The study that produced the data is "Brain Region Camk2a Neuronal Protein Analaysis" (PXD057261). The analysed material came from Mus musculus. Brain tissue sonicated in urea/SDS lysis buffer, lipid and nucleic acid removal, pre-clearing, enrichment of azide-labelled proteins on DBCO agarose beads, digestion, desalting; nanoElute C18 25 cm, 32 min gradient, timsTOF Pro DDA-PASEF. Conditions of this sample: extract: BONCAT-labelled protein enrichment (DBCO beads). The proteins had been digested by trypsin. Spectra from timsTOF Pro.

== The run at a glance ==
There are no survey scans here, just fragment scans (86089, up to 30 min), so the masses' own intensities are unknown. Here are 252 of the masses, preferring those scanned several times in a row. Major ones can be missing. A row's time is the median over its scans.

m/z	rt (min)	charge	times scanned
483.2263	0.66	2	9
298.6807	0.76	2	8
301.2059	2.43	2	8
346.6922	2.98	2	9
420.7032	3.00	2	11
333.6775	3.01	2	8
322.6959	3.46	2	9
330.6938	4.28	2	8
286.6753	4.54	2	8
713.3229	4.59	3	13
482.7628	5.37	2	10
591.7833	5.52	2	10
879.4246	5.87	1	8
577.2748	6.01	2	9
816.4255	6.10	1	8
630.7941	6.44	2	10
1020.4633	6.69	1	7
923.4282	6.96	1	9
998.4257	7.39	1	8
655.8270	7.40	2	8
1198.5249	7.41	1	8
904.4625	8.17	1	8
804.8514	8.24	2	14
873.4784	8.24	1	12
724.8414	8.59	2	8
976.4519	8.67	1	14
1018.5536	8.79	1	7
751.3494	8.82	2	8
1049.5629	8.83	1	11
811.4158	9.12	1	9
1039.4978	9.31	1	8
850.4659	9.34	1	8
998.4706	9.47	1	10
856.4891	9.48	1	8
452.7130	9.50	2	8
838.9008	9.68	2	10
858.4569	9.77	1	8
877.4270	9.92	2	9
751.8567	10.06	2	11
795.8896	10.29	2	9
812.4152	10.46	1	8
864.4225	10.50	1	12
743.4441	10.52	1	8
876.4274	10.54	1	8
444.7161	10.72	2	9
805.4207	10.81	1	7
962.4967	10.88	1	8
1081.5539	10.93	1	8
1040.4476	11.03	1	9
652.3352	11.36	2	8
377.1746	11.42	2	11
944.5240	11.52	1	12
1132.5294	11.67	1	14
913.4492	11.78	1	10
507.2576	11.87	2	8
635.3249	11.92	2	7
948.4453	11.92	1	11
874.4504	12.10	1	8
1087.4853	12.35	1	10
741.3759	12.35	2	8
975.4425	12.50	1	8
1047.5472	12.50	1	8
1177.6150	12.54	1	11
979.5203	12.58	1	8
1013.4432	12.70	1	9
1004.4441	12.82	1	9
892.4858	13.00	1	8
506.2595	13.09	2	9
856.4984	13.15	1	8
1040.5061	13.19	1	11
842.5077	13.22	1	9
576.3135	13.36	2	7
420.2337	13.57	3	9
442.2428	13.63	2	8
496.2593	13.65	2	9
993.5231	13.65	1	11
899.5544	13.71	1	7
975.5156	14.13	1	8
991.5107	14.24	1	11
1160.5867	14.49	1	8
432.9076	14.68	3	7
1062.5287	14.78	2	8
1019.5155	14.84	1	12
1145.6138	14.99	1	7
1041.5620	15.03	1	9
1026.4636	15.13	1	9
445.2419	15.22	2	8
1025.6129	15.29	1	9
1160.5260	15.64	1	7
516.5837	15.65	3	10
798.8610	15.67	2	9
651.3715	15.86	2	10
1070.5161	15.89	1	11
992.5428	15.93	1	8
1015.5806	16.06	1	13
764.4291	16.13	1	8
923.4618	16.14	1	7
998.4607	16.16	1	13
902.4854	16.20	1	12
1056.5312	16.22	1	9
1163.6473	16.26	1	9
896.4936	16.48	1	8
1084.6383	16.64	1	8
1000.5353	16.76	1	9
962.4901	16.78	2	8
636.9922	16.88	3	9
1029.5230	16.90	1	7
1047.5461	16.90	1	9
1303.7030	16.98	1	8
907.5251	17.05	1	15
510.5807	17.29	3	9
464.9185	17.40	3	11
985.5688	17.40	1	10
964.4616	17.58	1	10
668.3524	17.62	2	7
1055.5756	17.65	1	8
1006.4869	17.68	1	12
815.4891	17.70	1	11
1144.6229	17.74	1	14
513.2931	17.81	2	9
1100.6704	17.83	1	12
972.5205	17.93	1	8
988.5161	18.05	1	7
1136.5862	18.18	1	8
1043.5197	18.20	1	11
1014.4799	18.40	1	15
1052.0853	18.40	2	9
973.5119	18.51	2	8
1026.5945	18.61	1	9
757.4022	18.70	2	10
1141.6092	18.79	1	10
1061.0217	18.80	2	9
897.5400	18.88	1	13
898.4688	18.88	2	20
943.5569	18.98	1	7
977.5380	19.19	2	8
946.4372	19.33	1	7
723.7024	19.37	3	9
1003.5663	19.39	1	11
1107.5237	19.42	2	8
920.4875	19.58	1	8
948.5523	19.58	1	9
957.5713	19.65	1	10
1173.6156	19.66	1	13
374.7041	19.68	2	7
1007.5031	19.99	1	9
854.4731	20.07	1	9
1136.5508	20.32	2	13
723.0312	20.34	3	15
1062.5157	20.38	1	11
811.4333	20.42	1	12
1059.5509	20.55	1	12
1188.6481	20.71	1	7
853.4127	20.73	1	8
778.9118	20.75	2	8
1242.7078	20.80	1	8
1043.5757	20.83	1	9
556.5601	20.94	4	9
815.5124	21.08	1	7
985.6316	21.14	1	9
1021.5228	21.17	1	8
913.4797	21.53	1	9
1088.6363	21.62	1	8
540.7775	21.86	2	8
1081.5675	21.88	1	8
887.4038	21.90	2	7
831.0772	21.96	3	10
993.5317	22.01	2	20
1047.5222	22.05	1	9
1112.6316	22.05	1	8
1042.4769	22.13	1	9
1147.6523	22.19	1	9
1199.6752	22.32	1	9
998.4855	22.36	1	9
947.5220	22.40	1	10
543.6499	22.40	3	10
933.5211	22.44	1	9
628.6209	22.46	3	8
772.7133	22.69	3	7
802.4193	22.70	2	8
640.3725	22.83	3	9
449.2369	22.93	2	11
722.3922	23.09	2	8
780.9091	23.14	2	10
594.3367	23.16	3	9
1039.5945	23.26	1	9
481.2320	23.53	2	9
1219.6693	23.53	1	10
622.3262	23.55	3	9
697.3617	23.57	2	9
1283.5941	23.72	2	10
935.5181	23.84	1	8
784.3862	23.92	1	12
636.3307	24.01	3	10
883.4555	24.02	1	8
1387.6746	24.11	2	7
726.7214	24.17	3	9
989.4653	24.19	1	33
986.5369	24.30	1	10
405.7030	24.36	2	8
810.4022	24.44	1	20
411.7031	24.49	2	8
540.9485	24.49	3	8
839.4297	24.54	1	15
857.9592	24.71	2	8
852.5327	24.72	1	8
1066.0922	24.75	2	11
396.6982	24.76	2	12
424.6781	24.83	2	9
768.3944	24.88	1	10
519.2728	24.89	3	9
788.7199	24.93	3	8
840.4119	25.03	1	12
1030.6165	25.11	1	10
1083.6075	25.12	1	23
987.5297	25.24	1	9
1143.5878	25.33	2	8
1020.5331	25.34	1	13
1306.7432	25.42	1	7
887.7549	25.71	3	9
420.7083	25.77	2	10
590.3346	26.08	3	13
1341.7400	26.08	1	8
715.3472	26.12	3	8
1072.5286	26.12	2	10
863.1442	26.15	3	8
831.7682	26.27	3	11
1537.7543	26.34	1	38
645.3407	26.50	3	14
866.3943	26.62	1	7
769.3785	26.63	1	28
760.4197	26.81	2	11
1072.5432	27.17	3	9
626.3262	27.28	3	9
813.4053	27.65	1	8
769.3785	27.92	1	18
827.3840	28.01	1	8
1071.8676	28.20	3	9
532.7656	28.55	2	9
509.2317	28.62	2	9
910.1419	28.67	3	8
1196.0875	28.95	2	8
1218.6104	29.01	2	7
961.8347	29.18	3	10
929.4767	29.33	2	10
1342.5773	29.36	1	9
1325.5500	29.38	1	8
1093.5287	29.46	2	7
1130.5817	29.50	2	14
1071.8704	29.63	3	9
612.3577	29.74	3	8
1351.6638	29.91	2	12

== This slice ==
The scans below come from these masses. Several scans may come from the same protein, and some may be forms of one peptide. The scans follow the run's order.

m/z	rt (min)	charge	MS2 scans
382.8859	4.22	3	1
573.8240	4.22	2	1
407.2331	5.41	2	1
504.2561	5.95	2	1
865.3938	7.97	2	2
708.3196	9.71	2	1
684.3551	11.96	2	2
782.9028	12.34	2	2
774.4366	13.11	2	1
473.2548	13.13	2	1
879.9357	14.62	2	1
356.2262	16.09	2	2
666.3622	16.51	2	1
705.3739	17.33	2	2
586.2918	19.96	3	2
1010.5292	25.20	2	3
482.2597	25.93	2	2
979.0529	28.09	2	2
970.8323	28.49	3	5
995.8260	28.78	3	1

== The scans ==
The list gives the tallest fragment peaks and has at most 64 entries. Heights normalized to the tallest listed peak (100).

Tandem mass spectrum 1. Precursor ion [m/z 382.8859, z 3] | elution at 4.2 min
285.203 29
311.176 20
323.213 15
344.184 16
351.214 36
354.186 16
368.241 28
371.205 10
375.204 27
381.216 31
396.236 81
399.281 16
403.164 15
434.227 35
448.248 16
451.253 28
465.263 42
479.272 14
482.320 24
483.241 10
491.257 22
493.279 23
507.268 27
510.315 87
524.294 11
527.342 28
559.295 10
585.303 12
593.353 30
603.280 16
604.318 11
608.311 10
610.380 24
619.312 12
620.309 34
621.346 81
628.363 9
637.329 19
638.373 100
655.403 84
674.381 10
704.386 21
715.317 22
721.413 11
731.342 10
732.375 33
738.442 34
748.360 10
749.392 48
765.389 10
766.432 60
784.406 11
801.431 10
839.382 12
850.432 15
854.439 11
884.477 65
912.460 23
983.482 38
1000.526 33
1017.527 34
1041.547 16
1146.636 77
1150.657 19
Sequences that fit:
1. RKPQQQYAK (99%)
Source protein: Thioredoxin-related transmembrane protein 1 (Tmx1, Q8VBT0)
Assigned peaks: 285.203 (b2), 311.176 (b5-NH3(2+)), 375.204 (b6-NH3(2+)), 381.216 (y3), 482.320 (a4), 510.315 (b4), 610.380 (a5), 620.309 (y5-NH3), 621.346 (b5-NH3), 637.329 (y5), 638.373 (b5), 738.442 (a6), 748.360 (y6-NH3), 765.389 (y6), 766.432 (b6), 912.460 (b7-NH3), 1000.526 (b8), 1146.636 (parent)

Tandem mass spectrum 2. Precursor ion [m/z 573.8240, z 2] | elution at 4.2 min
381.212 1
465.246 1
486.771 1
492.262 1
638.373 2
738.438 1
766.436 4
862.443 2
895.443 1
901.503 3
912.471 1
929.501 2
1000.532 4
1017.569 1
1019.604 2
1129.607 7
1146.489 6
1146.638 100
Same neutral mass as scan 1, at another charge and at about the same time. The peaks in common include that scan's b5, b6, b8 and y3.
Sequences that fit:
1. RKPQQQYAK (90%)
Source protein: Thioredoxin-related transmembrane protein 1 (Tmx1, Q8VBT0)
Assigned peaks: 381.212 (y3), 465.246 (b7(2+)), 492.262 (b8-NH3(2+)), 638.373 (b5), 738.438 (a6), 766.436 (b6), 862.443 (y7), 901.503 (a7), 912.471 (b7-NH3), 929.501 (b7), 1000.532 (b8), 1146.638 (parent)

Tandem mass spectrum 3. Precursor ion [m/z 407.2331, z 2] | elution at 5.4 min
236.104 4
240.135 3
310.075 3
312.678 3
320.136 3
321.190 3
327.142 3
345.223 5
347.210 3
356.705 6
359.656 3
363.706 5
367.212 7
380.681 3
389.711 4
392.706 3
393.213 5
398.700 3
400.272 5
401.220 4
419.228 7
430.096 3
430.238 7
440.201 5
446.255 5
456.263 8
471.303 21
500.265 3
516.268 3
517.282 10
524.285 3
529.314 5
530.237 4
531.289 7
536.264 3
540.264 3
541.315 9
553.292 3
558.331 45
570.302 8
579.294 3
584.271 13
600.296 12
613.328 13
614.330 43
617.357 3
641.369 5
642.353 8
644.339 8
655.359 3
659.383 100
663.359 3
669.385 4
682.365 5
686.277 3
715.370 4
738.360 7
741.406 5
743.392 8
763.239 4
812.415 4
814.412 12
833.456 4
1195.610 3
Sequences that fit:
1. GPTSARPK (99%)
Source protein: Rho guanine nucleotide exchange factor 17 (Arhgef17, Q80U35)
Assigned peaks: 321.190 (y6-H2O(2+)), 400.272 (y3), 471.303 (y4), 541.315 (y5-NH3), 558.331 (y5), 570.302 (b6), 641.369 (y6-H2O), 642.353 (y6-NH3), 659.383 (y6)

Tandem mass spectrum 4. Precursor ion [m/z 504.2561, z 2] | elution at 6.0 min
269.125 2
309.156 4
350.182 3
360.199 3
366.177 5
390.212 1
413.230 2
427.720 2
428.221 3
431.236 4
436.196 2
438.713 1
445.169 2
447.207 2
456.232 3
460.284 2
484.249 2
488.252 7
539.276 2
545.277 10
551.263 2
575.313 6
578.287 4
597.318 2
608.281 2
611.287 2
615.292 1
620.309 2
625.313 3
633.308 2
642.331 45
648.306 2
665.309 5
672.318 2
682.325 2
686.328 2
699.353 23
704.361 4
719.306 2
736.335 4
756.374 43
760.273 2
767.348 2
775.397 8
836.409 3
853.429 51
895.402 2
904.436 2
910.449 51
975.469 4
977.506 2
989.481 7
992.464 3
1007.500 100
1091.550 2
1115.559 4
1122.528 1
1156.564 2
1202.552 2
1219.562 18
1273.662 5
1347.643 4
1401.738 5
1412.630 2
Sequences that fit: unassigned

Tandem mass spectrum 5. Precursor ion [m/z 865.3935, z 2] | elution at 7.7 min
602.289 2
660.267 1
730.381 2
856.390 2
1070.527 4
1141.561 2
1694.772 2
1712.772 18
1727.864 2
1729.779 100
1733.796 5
Sequences that fit:
1. EGC[+57.0215]LEAPQDKPDQSR (90%)
Source protein: Serine/threonine-protein kinase LMTK2 (Lmtk2, Q3TYD6)
Assigned peaks: 602.289 (y5), 660.267 (b6), 730.381 (y6), 856.390 (parent-H2O(2+)), 1070.527 (y9), 1141.561 (y10), 1729.779 (parent)

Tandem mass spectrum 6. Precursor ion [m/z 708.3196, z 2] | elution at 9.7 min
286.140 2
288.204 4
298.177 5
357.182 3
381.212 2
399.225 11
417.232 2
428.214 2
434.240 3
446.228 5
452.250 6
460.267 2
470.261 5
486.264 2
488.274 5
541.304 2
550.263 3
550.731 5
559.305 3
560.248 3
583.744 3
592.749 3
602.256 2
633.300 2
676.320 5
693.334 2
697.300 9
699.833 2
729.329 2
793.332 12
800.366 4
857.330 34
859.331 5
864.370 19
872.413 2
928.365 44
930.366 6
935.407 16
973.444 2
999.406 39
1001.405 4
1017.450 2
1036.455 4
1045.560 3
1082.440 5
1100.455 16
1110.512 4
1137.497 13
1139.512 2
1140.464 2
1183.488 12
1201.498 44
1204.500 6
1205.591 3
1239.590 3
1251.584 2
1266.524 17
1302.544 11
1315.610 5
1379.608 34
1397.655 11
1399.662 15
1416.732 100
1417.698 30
Sequences that fit:
1. ITTTAAC[+57.0215]M[+15.9949]M[+15.9949]DLR (99%)
Source protein: Gamma-aminobutyric acid receptor subunit beta-2 (Gabrb2, P63137) (or a close relative)
Assigned peaks: 288.204 (y2), 298.177 (b3-H2O), 399.225 (b4-H2O), 417.232 (b4), 470.261 (b5-H2O), 486.264 (y4-CH4SO), 488.274 (b5), 541.304 (b6-H2O), 550.263 (y4), 550.731 (y9(2+)), 559.305 (b6), 592.749 (y10-NH3(2+)), 633.300 (y5-CH4SO), 676.320 (parent-CH4SO(2+)), 697.300 (y5), 793.332 (y6-CH4SO), 857.330 (y6), 864.370 (y7-CH4SO), 928.365 (y7), 935.407 (y8-CH4SO), 999.406 (y8), 1036.455 (y9-CH4SO), 1082.440 (y9-H2O), 1100.455 (y9), 1137.497 (y10-CH4SO), 1183.488 (y10-H2O), 1201.498 (y10), 1302.544 (y11)

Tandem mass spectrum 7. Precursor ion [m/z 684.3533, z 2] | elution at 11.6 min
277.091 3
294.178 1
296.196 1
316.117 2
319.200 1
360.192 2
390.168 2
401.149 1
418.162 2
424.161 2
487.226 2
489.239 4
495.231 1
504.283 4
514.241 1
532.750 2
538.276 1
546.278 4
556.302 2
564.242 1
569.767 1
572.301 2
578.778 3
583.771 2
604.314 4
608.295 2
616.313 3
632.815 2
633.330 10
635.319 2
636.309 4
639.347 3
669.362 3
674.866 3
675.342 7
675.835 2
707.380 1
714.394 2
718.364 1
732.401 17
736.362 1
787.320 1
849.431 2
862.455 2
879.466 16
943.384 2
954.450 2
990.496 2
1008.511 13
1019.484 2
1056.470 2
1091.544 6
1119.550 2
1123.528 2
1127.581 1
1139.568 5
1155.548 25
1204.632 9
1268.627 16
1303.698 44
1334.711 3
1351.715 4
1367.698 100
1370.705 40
Sequences that fit:
1. VLM[+15.9949]EFVENSRK (99%)
Source protein: Choline transporter-like protein 1 (Slc44a1, Q6X893)
Assigned peaks: 296.196 (b3-CH4SO), 360.192 (b3), 390.168 (int LM[+15.9949]E), 487.226 (int ENSR), 489.239 (b4), 504.283 (y4), 569.767 (y9-NH3(2+)), 616.313 (y5-NH3), 633.330 (y5), 636.309 (b5), 675.342 (parent-H2O(2+)), 675.835 (parent-NH3(2+)), 714.394 (y6-H2O), 732.401 (y6), 862.455 (y7-NH3), 879.466 (y7), 990.496 (y8-H2O), 1008.511 (y8), 1091.544 (y9-CH4SO), 1155.548 (y9), 1204.632 (y10-CH4SO), 1268.627 (y10), 1367.698 (parent)

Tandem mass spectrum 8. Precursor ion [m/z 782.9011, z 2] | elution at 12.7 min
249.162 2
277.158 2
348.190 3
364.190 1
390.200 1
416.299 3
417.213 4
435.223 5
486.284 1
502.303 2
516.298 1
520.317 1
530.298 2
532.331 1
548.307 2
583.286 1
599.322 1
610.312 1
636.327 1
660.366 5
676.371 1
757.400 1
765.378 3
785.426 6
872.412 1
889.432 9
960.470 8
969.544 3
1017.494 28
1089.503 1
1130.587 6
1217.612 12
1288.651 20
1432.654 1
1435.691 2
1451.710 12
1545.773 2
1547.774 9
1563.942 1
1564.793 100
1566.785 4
Sequences that fit:
1. LYASLGANDEDIRK (99%)
Source protein: Armadillo repeat-containing protein 8 (Armc8, Q9DBR3)
Assigned peaks: 249.162 (a2), 277.158 (b2), 348.190 (b3), 416.299 (y3), 417.213 (b4-H2O), 435.223 (b4), 530.298 (b5-H2O), 548.307 (b5), 636.327 (y12-NH3(2+)), 660.366 (y5), 676.371 (b7), 872.412 (y7-NH3), 889.432 (y7), 960.470 (y8), 1017.494 (y9), 1130.587 (y10), 1217.612 (y11), 1288.651 (y12), 1451.710 (y13), 1564.793 (parent)

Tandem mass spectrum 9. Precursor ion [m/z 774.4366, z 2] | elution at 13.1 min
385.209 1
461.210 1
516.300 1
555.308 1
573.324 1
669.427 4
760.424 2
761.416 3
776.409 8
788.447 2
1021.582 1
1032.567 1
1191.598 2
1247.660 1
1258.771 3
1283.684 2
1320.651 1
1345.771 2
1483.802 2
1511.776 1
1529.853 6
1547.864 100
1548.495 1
Sequences that fit:
1. TTSLLGSKPSLQTSK (90%)
Source protein: Serine/threonine-protein kinase LMTK2 (Lmtk2, Q3TYD6)
Assigned peaks: 385.209 (b4-H2O), 516.300 (b5), 555.308 (b6-H2O), 573.324 (b6), 760.424 (y7), 788.447 (b8), 1032.567 (y10), 1345.771 (y13), 1547.864 (parent)

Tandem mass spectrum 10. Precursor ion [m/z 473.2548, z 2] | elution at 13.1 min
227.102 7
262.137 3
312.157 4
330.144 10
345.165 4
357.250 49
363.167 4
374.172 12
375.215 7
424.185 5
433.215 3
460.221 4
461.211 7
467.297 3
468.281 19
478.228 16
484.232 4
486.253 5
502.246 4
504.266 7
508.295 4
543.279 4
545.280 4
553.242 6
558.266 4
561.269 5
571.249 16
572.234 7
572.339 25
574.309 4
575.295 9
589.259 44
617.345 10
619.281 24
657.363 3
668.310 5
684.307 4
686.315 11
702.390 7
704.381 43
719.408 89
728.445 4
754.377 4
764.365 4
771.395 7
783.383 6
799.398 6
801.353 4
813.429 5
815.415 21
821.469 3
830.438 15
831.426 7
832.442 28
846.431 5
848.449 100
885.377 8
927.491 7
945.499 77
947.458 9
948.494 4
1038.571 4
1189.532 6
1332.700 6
Sequences that fit:
1. PEFSQPLK (99%)
Source protein: Thioredoxin-related transmembrane protein 1 (Tmx1, Q8VBT0)
Assigned peaks: 227.102 (b2), 357.250 (y3), 363.167 (int FSQ), 374.172 (b3), 460.221 (int FSQP), 467.297 (y4-H2O), 468.281 (y4-NH3), 561.269 (a5), 571.249 (b5-H2O), 572.234 (b5-NH3), 572.339 (y5), 589.259 (b5), 668.310 (b6-H2O), 686.315 (b6), 702.390 (y6-NH3), 719.408 (y6), 799.398 (b7), 830.438 (y7-H2O), 831.426 (y7-NH3), 848.449 (y7), 945.499 (parent)

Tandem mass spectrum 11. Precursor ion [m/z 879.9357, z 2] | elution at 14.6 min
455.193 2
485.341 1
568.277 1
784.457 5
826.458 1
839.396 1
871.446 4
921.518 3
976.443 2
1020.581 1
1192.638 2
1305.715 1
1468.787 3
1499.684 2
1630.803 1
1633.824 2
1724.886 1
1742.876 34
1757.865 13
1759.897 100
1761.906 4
Sequences that fit:
1. GALGGEDTGIVTHEQFK (60%)
Source protein: Serine/threonine-protein kinase PAK 6 (Pak6, Q3ULB5), if the peptide is right
Assigned peaks: 871.446 (y7-NH3), 1499.684 (y14-H2O), 1630.803 (y15)

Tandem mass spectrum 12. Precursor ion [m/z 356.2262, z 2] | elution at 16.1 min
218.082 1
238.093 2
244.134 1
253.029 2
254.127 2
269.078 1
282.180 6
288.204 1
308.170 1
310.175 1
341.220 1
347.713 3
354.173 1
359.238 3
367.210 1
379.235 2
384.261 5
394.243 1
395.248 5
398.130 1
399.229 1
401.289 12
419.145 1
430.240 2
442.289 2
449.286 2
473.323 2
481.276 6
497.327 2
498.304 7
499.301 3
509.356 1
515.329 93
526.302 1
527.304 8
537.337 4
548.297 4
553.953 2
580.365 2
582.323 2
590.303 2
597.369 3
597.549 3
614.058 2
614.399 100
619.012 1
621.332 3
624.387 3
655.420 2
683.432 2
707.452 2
Sequences that fit: unknown

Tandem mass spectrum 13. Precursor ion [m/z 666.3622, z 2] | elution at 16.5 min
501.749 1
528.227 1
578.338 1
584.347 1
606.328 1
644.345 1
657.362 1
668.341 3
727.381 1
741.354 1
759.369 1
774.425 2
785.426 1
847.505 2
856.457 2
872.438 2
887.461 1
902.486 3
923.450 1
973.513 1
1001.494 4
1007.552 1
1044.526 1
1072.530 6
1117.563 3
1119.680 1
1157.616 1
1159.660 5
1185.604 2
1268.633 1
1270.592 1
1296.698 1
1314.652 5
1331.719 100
Sequences that fit:
1. GDTDRLTLEALK (90%)
Source protein: Arpin (Arpin, Q9D0A3)
Assigned peaks: 657.362 (parent-H2O(2+)), 741.354 (b7-H2O), 759.369 (b7), 872.438 (b8), 1001.494 (b9), 1044.526 (a10), 1072.530 (b10), 1157.616 (a11), 1159.660 (y10), 1185.604 (b11), 1331.719 (parent)

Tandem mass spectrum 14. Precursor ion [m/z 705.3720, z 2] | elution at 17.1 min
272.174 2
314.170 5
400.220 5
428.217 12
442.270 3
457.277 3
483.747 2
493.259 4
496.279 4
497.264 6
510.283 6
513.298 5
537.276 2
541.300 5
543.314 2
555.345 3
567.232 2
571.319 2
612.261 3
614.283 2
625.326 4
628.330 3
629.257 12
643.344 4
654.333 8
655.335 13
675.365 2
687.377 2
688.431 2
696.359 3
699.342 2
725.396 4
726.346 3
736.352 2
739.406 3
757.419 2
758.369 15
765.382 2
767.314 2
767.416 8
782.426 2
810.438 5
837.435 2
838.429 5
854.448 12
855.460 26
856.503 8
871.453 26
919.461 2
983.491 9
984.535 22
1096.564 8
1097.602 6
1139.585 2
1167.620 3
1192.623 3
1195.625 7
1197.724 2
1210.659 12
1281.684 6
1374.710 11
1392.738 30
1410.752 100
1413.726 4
Sequences that fit:
1. EALLESLGSHTPR (90%)
Source protein: Serine/threonine-protein kinase LMTK2 (Lmtk2, Q3TYD6)
Assigned peaks: 272.174 (y2), 314.170 (b3), 493.259 (y4-NH3), 510.283 (y4), 625.326 (b6-H2O), 654.333 (y6), 696.359 (parent-H2O(2+)), 767.416 (y7), 837.435 (y8-NH3), 854.448 (y8), 983.491 (y9), 1096.564 (y10), 1192.623 (y11-NH3)

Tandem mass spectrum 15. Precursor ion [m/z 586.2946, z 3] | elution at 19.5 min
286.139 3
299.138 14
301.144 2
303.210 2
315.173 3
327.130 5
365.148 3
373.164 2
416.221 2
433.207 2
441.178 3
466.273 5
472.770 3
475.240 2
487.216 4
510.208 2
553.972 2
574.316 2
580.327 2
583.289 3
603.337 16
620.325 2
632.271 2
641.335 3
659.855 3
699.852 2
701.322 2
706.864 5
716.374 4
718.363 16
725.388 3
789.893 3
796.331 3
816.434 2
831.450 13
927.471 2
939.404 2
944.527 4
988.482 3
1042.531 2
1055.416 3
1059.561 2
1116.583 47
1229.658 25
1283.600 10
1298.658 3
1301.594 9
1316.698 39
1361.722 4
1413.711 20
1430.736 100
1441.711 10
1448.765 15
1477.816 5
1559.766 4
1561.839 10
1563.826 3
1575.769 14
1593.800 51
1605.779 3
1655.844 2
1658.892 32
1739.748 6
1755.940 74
Sequences that fit:
1. YYNSIGDIIDHYRK (99%)
Source protein: Ras GTPase-activating protein 1 (Rasa1, E9PYG6)
Assigned peaks: 286.139 (int IGD), 299.138 (a2), 303.210 (y2), 327.130 (b2), 365.148 (int YNS), 416.221 (y6(2+)), 441.178 (b3), 466.273 (y3), 472.770 (y7(2+)), 510.208 (b4-H2O), 603.337 (y4), 706.864 (y12-H2O(2+)), 718.363 (y5), 831.450 (y6), 944.527 (y7), 1042.531 (y8-NH3), 1059.561 (y8), 1116.583 (y9), 1229.658 (y10), 1316.698 (y11), 1413.711 (y12-NH3), 1430.736 (y12), 1575.769 (y13-H2O), 1593.800 (y13)

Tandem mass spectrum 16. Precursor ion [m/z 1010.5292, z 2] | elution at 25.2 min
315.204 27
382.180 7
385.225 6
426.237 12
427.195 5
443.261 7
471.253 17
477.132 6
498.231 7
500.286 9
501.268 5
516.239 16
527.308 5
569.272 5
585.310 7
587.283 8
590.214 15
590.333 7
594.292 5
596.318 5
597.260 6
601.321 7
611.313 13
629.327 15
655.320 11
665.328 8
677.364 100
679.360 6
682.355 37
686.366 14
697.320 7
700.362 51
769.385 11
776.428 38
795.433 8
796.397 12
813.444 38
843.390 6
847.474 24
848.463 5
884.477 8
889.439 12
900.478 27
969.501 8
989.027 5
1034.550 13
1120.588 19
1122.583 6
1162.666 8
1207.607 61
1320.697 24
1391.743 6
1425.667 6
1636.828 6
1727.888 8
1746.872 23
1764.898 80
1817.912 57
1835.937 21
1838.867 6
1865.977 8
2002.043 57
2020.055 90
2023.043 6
Sequences that fit:
1. AIAQSGTALSSWAVSFQPAK (99%)
Source protein: Neuroligin-1 (Nlgn1, Q99K10)
Assigned peaks: 315.204 (y3), 426.237 (y4-NH3), 443.261 (y4), 471.253 (b5), 590.333 (y5), 611.313 (b7-H2O), 629.327 (b7), 677.364 (y6), 682.355 (b8-H2O), 700.362 (b8), 776.428 (y7), 795.433 (b9-H2O), 813.444 (b9), 847.474 (y8), 900.478 (b10), 969.501 (b11-H2O), 1120.588 (y10), 1207.607 (y11), 1320.697 (y12), 1391.743 (y13), 1636.828 (y16), 1746.872 (y17-H2O), 1764.898 (y17), 1817.912 (y18-H2O), 1835.937 (y18), 2020.055 (parent)

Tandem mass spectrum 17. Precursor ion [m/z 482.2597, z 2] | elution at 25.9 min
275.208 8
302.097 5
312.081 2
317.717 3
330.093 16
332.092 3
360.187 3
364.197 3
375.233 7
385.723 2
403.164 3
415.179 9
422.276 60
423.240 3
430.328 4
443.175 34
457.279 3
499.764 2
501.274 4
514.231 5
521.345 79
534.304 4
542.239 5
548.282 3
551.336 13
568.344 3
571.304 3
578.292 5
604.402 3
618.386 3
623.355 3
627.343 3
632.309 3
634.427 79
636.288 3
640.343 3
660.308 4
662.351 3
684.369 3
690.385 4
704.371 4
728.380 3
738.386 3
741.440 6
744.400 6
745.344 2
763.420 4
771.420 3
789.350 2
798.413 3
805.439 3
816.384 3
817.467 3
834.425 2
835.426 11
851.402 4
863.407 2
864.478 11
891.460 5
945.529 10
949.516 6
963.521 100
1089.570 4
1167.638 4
Sequences that fit:
1. C[+39.9949]WLVFKK (50%)
Source protein: Docking protein 5 (Dok5, Q91ZM9) (or a close relative), if the peptide is right
Assigned peaks: 275.208 (y2), 302.097 (a2), 312.081 (b2-H2O), 317.717 (y5(2+)), 330.093 (b2), 415.179 (a3), 422.276 (y3), 443.175 (b3), 521.345 (y4), 542.239 (b4), 634.427 (y5)

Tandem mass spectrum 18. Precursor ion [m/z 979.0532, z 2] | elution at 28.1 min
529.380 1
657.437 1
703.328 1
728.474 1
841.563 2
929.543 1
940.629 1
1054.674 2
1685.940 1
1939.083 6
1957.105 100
Sequences that fit:
1. TGLSSEQTVNVLAQILKR (90%)
Source protein: General transcription factor IIF subunit 1 (Gtf2f1, Q3THK3)
Assigned peaks: 529.380 (y4), 657.437 (y5), 703.328 (b7), 728.474 (y6), 841.563 (y7), 940.629 (y8), 1054.674 (y9), 1685.940 (y15), 1957.105 (parent)

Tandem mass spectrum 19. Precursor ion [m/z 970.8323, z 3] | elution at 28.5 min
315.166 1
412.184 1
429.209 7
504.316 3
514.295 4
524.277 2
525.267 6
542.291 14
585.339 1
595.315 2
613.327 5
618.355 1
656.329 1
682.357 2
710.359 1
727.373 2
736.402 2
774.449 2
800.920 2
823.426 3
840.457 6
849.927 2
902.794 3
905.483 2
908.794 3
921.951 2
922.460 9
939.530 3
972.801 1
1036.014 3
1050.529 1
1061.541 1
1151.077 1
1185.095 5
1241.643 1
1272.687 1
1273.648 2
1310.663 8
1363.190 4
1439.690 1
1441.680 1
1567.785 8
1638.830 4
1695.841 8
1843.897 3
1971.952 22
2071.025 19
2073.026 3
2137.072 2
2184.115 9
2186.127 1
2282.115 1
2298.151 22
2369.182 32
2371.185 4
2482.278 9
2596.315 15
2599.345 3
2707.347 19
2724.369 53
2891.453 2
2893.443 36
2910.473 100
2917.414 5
Sequences that fit:
1. SVQNLANLVEFGAKEPYM[+15.9949]EGVNPFIK (99%)
Source protein: Ras GTPase-activating protein 1 (Rasa1, E9PYG6)
Assigned peaks: 315.166 (b3), 412.184 (b4-NH3), 429.209 (b4), 504.316 (y4), 514.295 (a5), 524.277 (b5-H2O), 525.267 (b5-NH3), 542.291 (b5), 585.339 (a6), 595.315 (b6-H2O), 613.327 (b6), 618.355 (y5), 727.373 (b7), 736.402 (b14(2+)), 774.449 (y7), 800.920 (b15(2+)), 823.426 (b8-NH3), 840.457 (b8), 908.794 (y24(3+)), 921.951 (y16(2+)), 922.460 (b17-NH3(2+)), 939.530 (b9), 1036.014 (y18(2+)), 1050.529 (y9), 1185.095 (y21(2+)), 1241.643 (y22(2+)), 1439.690 (y12), 1567.785 (y13), 1638.830 (y14), 1695.841 (y15), 1971.952 (y17), 2071.025 (y18), 2073.026 (b19-CH4SO), 2184.115 (y19), 2298.151 (y20), 2369.182 (y21), 2482.278 (y22), 2596.315 (y23), 2707.347 (y24-NH3), 2724.369 (y24), 2910.473 (parent)

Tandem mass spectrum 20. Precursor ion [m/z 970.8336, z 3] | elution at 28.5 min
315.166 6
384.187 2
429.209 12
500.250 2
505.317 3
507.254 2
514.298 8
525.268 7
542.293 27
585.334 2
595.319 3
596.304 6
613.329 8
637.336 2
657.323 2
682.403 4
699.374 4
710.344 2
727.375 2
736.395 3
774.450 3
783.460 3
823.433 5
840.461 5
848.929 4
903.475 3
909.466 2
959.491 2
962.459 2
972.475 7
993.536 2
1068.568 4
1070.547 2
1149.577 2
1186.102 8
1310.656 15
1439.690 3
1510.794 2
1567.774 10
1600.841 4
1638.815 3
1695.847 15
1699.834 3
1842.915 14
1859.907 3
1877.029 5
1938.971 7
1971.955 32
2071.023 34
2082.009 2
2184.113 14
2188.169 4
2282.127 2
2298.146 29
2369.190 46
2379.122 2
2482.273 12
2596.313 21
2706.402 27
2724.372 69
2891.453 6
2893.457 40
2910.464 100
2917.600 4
Same precursor as scan 19 and at about the same time. Shared peaks include that scan's y17, y18, y19, y20, y21, y22, y23 and y24.
Sequences that fit:
1. SVQNLANLVEFGAKEPYM[+15.9949]EGVNPFIK (99%)
Source protein: Ras GTPase-activating protein 1 (Rasa1, E9PYG6)
Assigned peaks: 315.166 (b3), 429.209 (b4), 514.298 (a5), 525.268 (b5-NH3), 542.293 (b5), 585.334 (a6), 595.319 (b6-H2O), 596.304 (b6-NH3), 613.329 (b6), 699.374 (a7), 710.344 (b7-NH3), 727.375 (b7), 736.395 (b14(2+)), 774.450 (y7), 823.433 (b8-NH3), 840.461 (b8), 1068.568 (b10), 1149.577 (y20(2+)), 1310.656 (y11), 1439.690 (y12), 1567.774 (y13), 1600.841 (b15), 1638.815 (y14), 1695.847 (y15), 1842.915 (y16), 1971.955 (y17), 2071.023 (y18), 2184.113 (y19), 2298.146 (y20), 2369.190 (y21), 2482.273 (y22), 2596.313 (y23), 2724.372 (y24), 2910.464 (parent)

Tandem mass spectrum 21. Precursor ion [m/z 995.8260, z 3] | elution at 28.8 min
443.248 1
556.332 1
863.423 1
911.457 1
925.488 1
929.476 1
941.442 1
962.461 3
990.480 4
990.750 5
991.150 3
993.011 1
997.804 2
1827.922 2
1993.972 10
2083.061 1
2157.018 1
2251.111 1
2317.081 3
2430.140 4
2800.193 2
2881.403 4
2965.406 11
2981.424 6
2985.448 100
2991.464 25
Sequences that fit:
1. LESLLLC[+57.0215]TLNDREISM[+15.9949]EDEATTLFR (60%)
Source protein: Ras GTPase-activating protein 1 (Rasa1, E9PYG6), if the peptide is right
Assigned peaks: 443.248 (b4), 556.332 (b5), 2157.018 (y18), 2317.081 (y19), 2430.140 (y20), 2985.448 (parent)

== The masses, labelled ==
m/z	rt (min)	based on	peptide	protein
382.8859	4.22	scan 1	RKPQQQYAK	Tmx1
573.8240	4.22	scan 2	RKPQQQYAK	Tmx1
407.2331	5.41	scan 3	GPTSARPK	Arhgef17
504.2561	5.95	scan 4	unknown	-
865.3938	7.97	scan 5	EGC[+57.0215]LEAPQDKPDQSR	Lmtk2
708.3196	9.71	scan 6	ITTTAAC[+57.0215]M[+15.9949]M[+15.9949]DLR	Gabrb2 (or a close relative)
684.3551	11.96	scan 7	VLM[+15.9949]EFVENSRK	Slc44a1
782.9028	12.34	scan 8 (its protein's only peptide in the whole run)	LYASLGANDEDIRK	Armc8 (rests on one peptide)
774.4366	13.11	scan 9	TTSLLGSKPSLQTSK	Lmtk2
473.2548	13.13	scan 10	PEFSQPLK	Tmx1
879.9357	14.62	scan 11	GALGGEDTGIVTHEQFK (uncertain)	Pak6, if the peptide is right
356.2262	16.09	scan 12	unknown	-
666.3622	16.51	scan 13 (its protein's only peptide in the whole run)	GDTDRLTLEALK	Arpin (rests on one peptide)
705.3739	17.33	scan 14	EALLESLGSHTPR	Lmtk2
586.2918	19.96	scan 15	YYNSIGDIIDHYRK	Rasa1
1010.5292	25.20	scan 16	AIAQSGTALSSWAVSFQPAK	Nlgn1
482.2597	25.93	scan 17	C[+39.9949]WLVFKK (uncertain)	Dok5 (or a close relative), if the peptide is right
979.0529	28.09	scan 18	TGLSSEQTVNVLAQILKR	Gtf2f1
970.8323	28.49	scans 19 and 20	SVQNLANLVEFGAKEPYM[+15.9949]EGVNPFIK	Rasa1
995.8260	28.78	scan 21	LESLLLC[+57.0215]TLNDREISM[+15.9949]EDEATTLFR (uncertain)	Rasa1, if the peptide is right

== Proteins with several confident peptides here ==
- Scans 1, 2 and 10: 2 peptides of Thioredoxin-related transmembrane protein 1 (Tmx1, Q8VBT0). These scans cover residues 212-220 and 224-231 of its 278 residues.
- Scans 5, 9 and 14: 3 peptides of Serine/threonine-protein kinase LMTK2 (Lmtk2, Q3TYD6). These scans cover residues 976-988, 1119-1133 and 1401-1415 of its 1471 residues.
- Scans 15, 19 and 20: 2 peptides of Ras GTPase-activating protein 1 (Rasa1, E9PYG6). These scans cover residues 406-419 and 927-952 of its 1038 residues. Scan 21 may belong here too.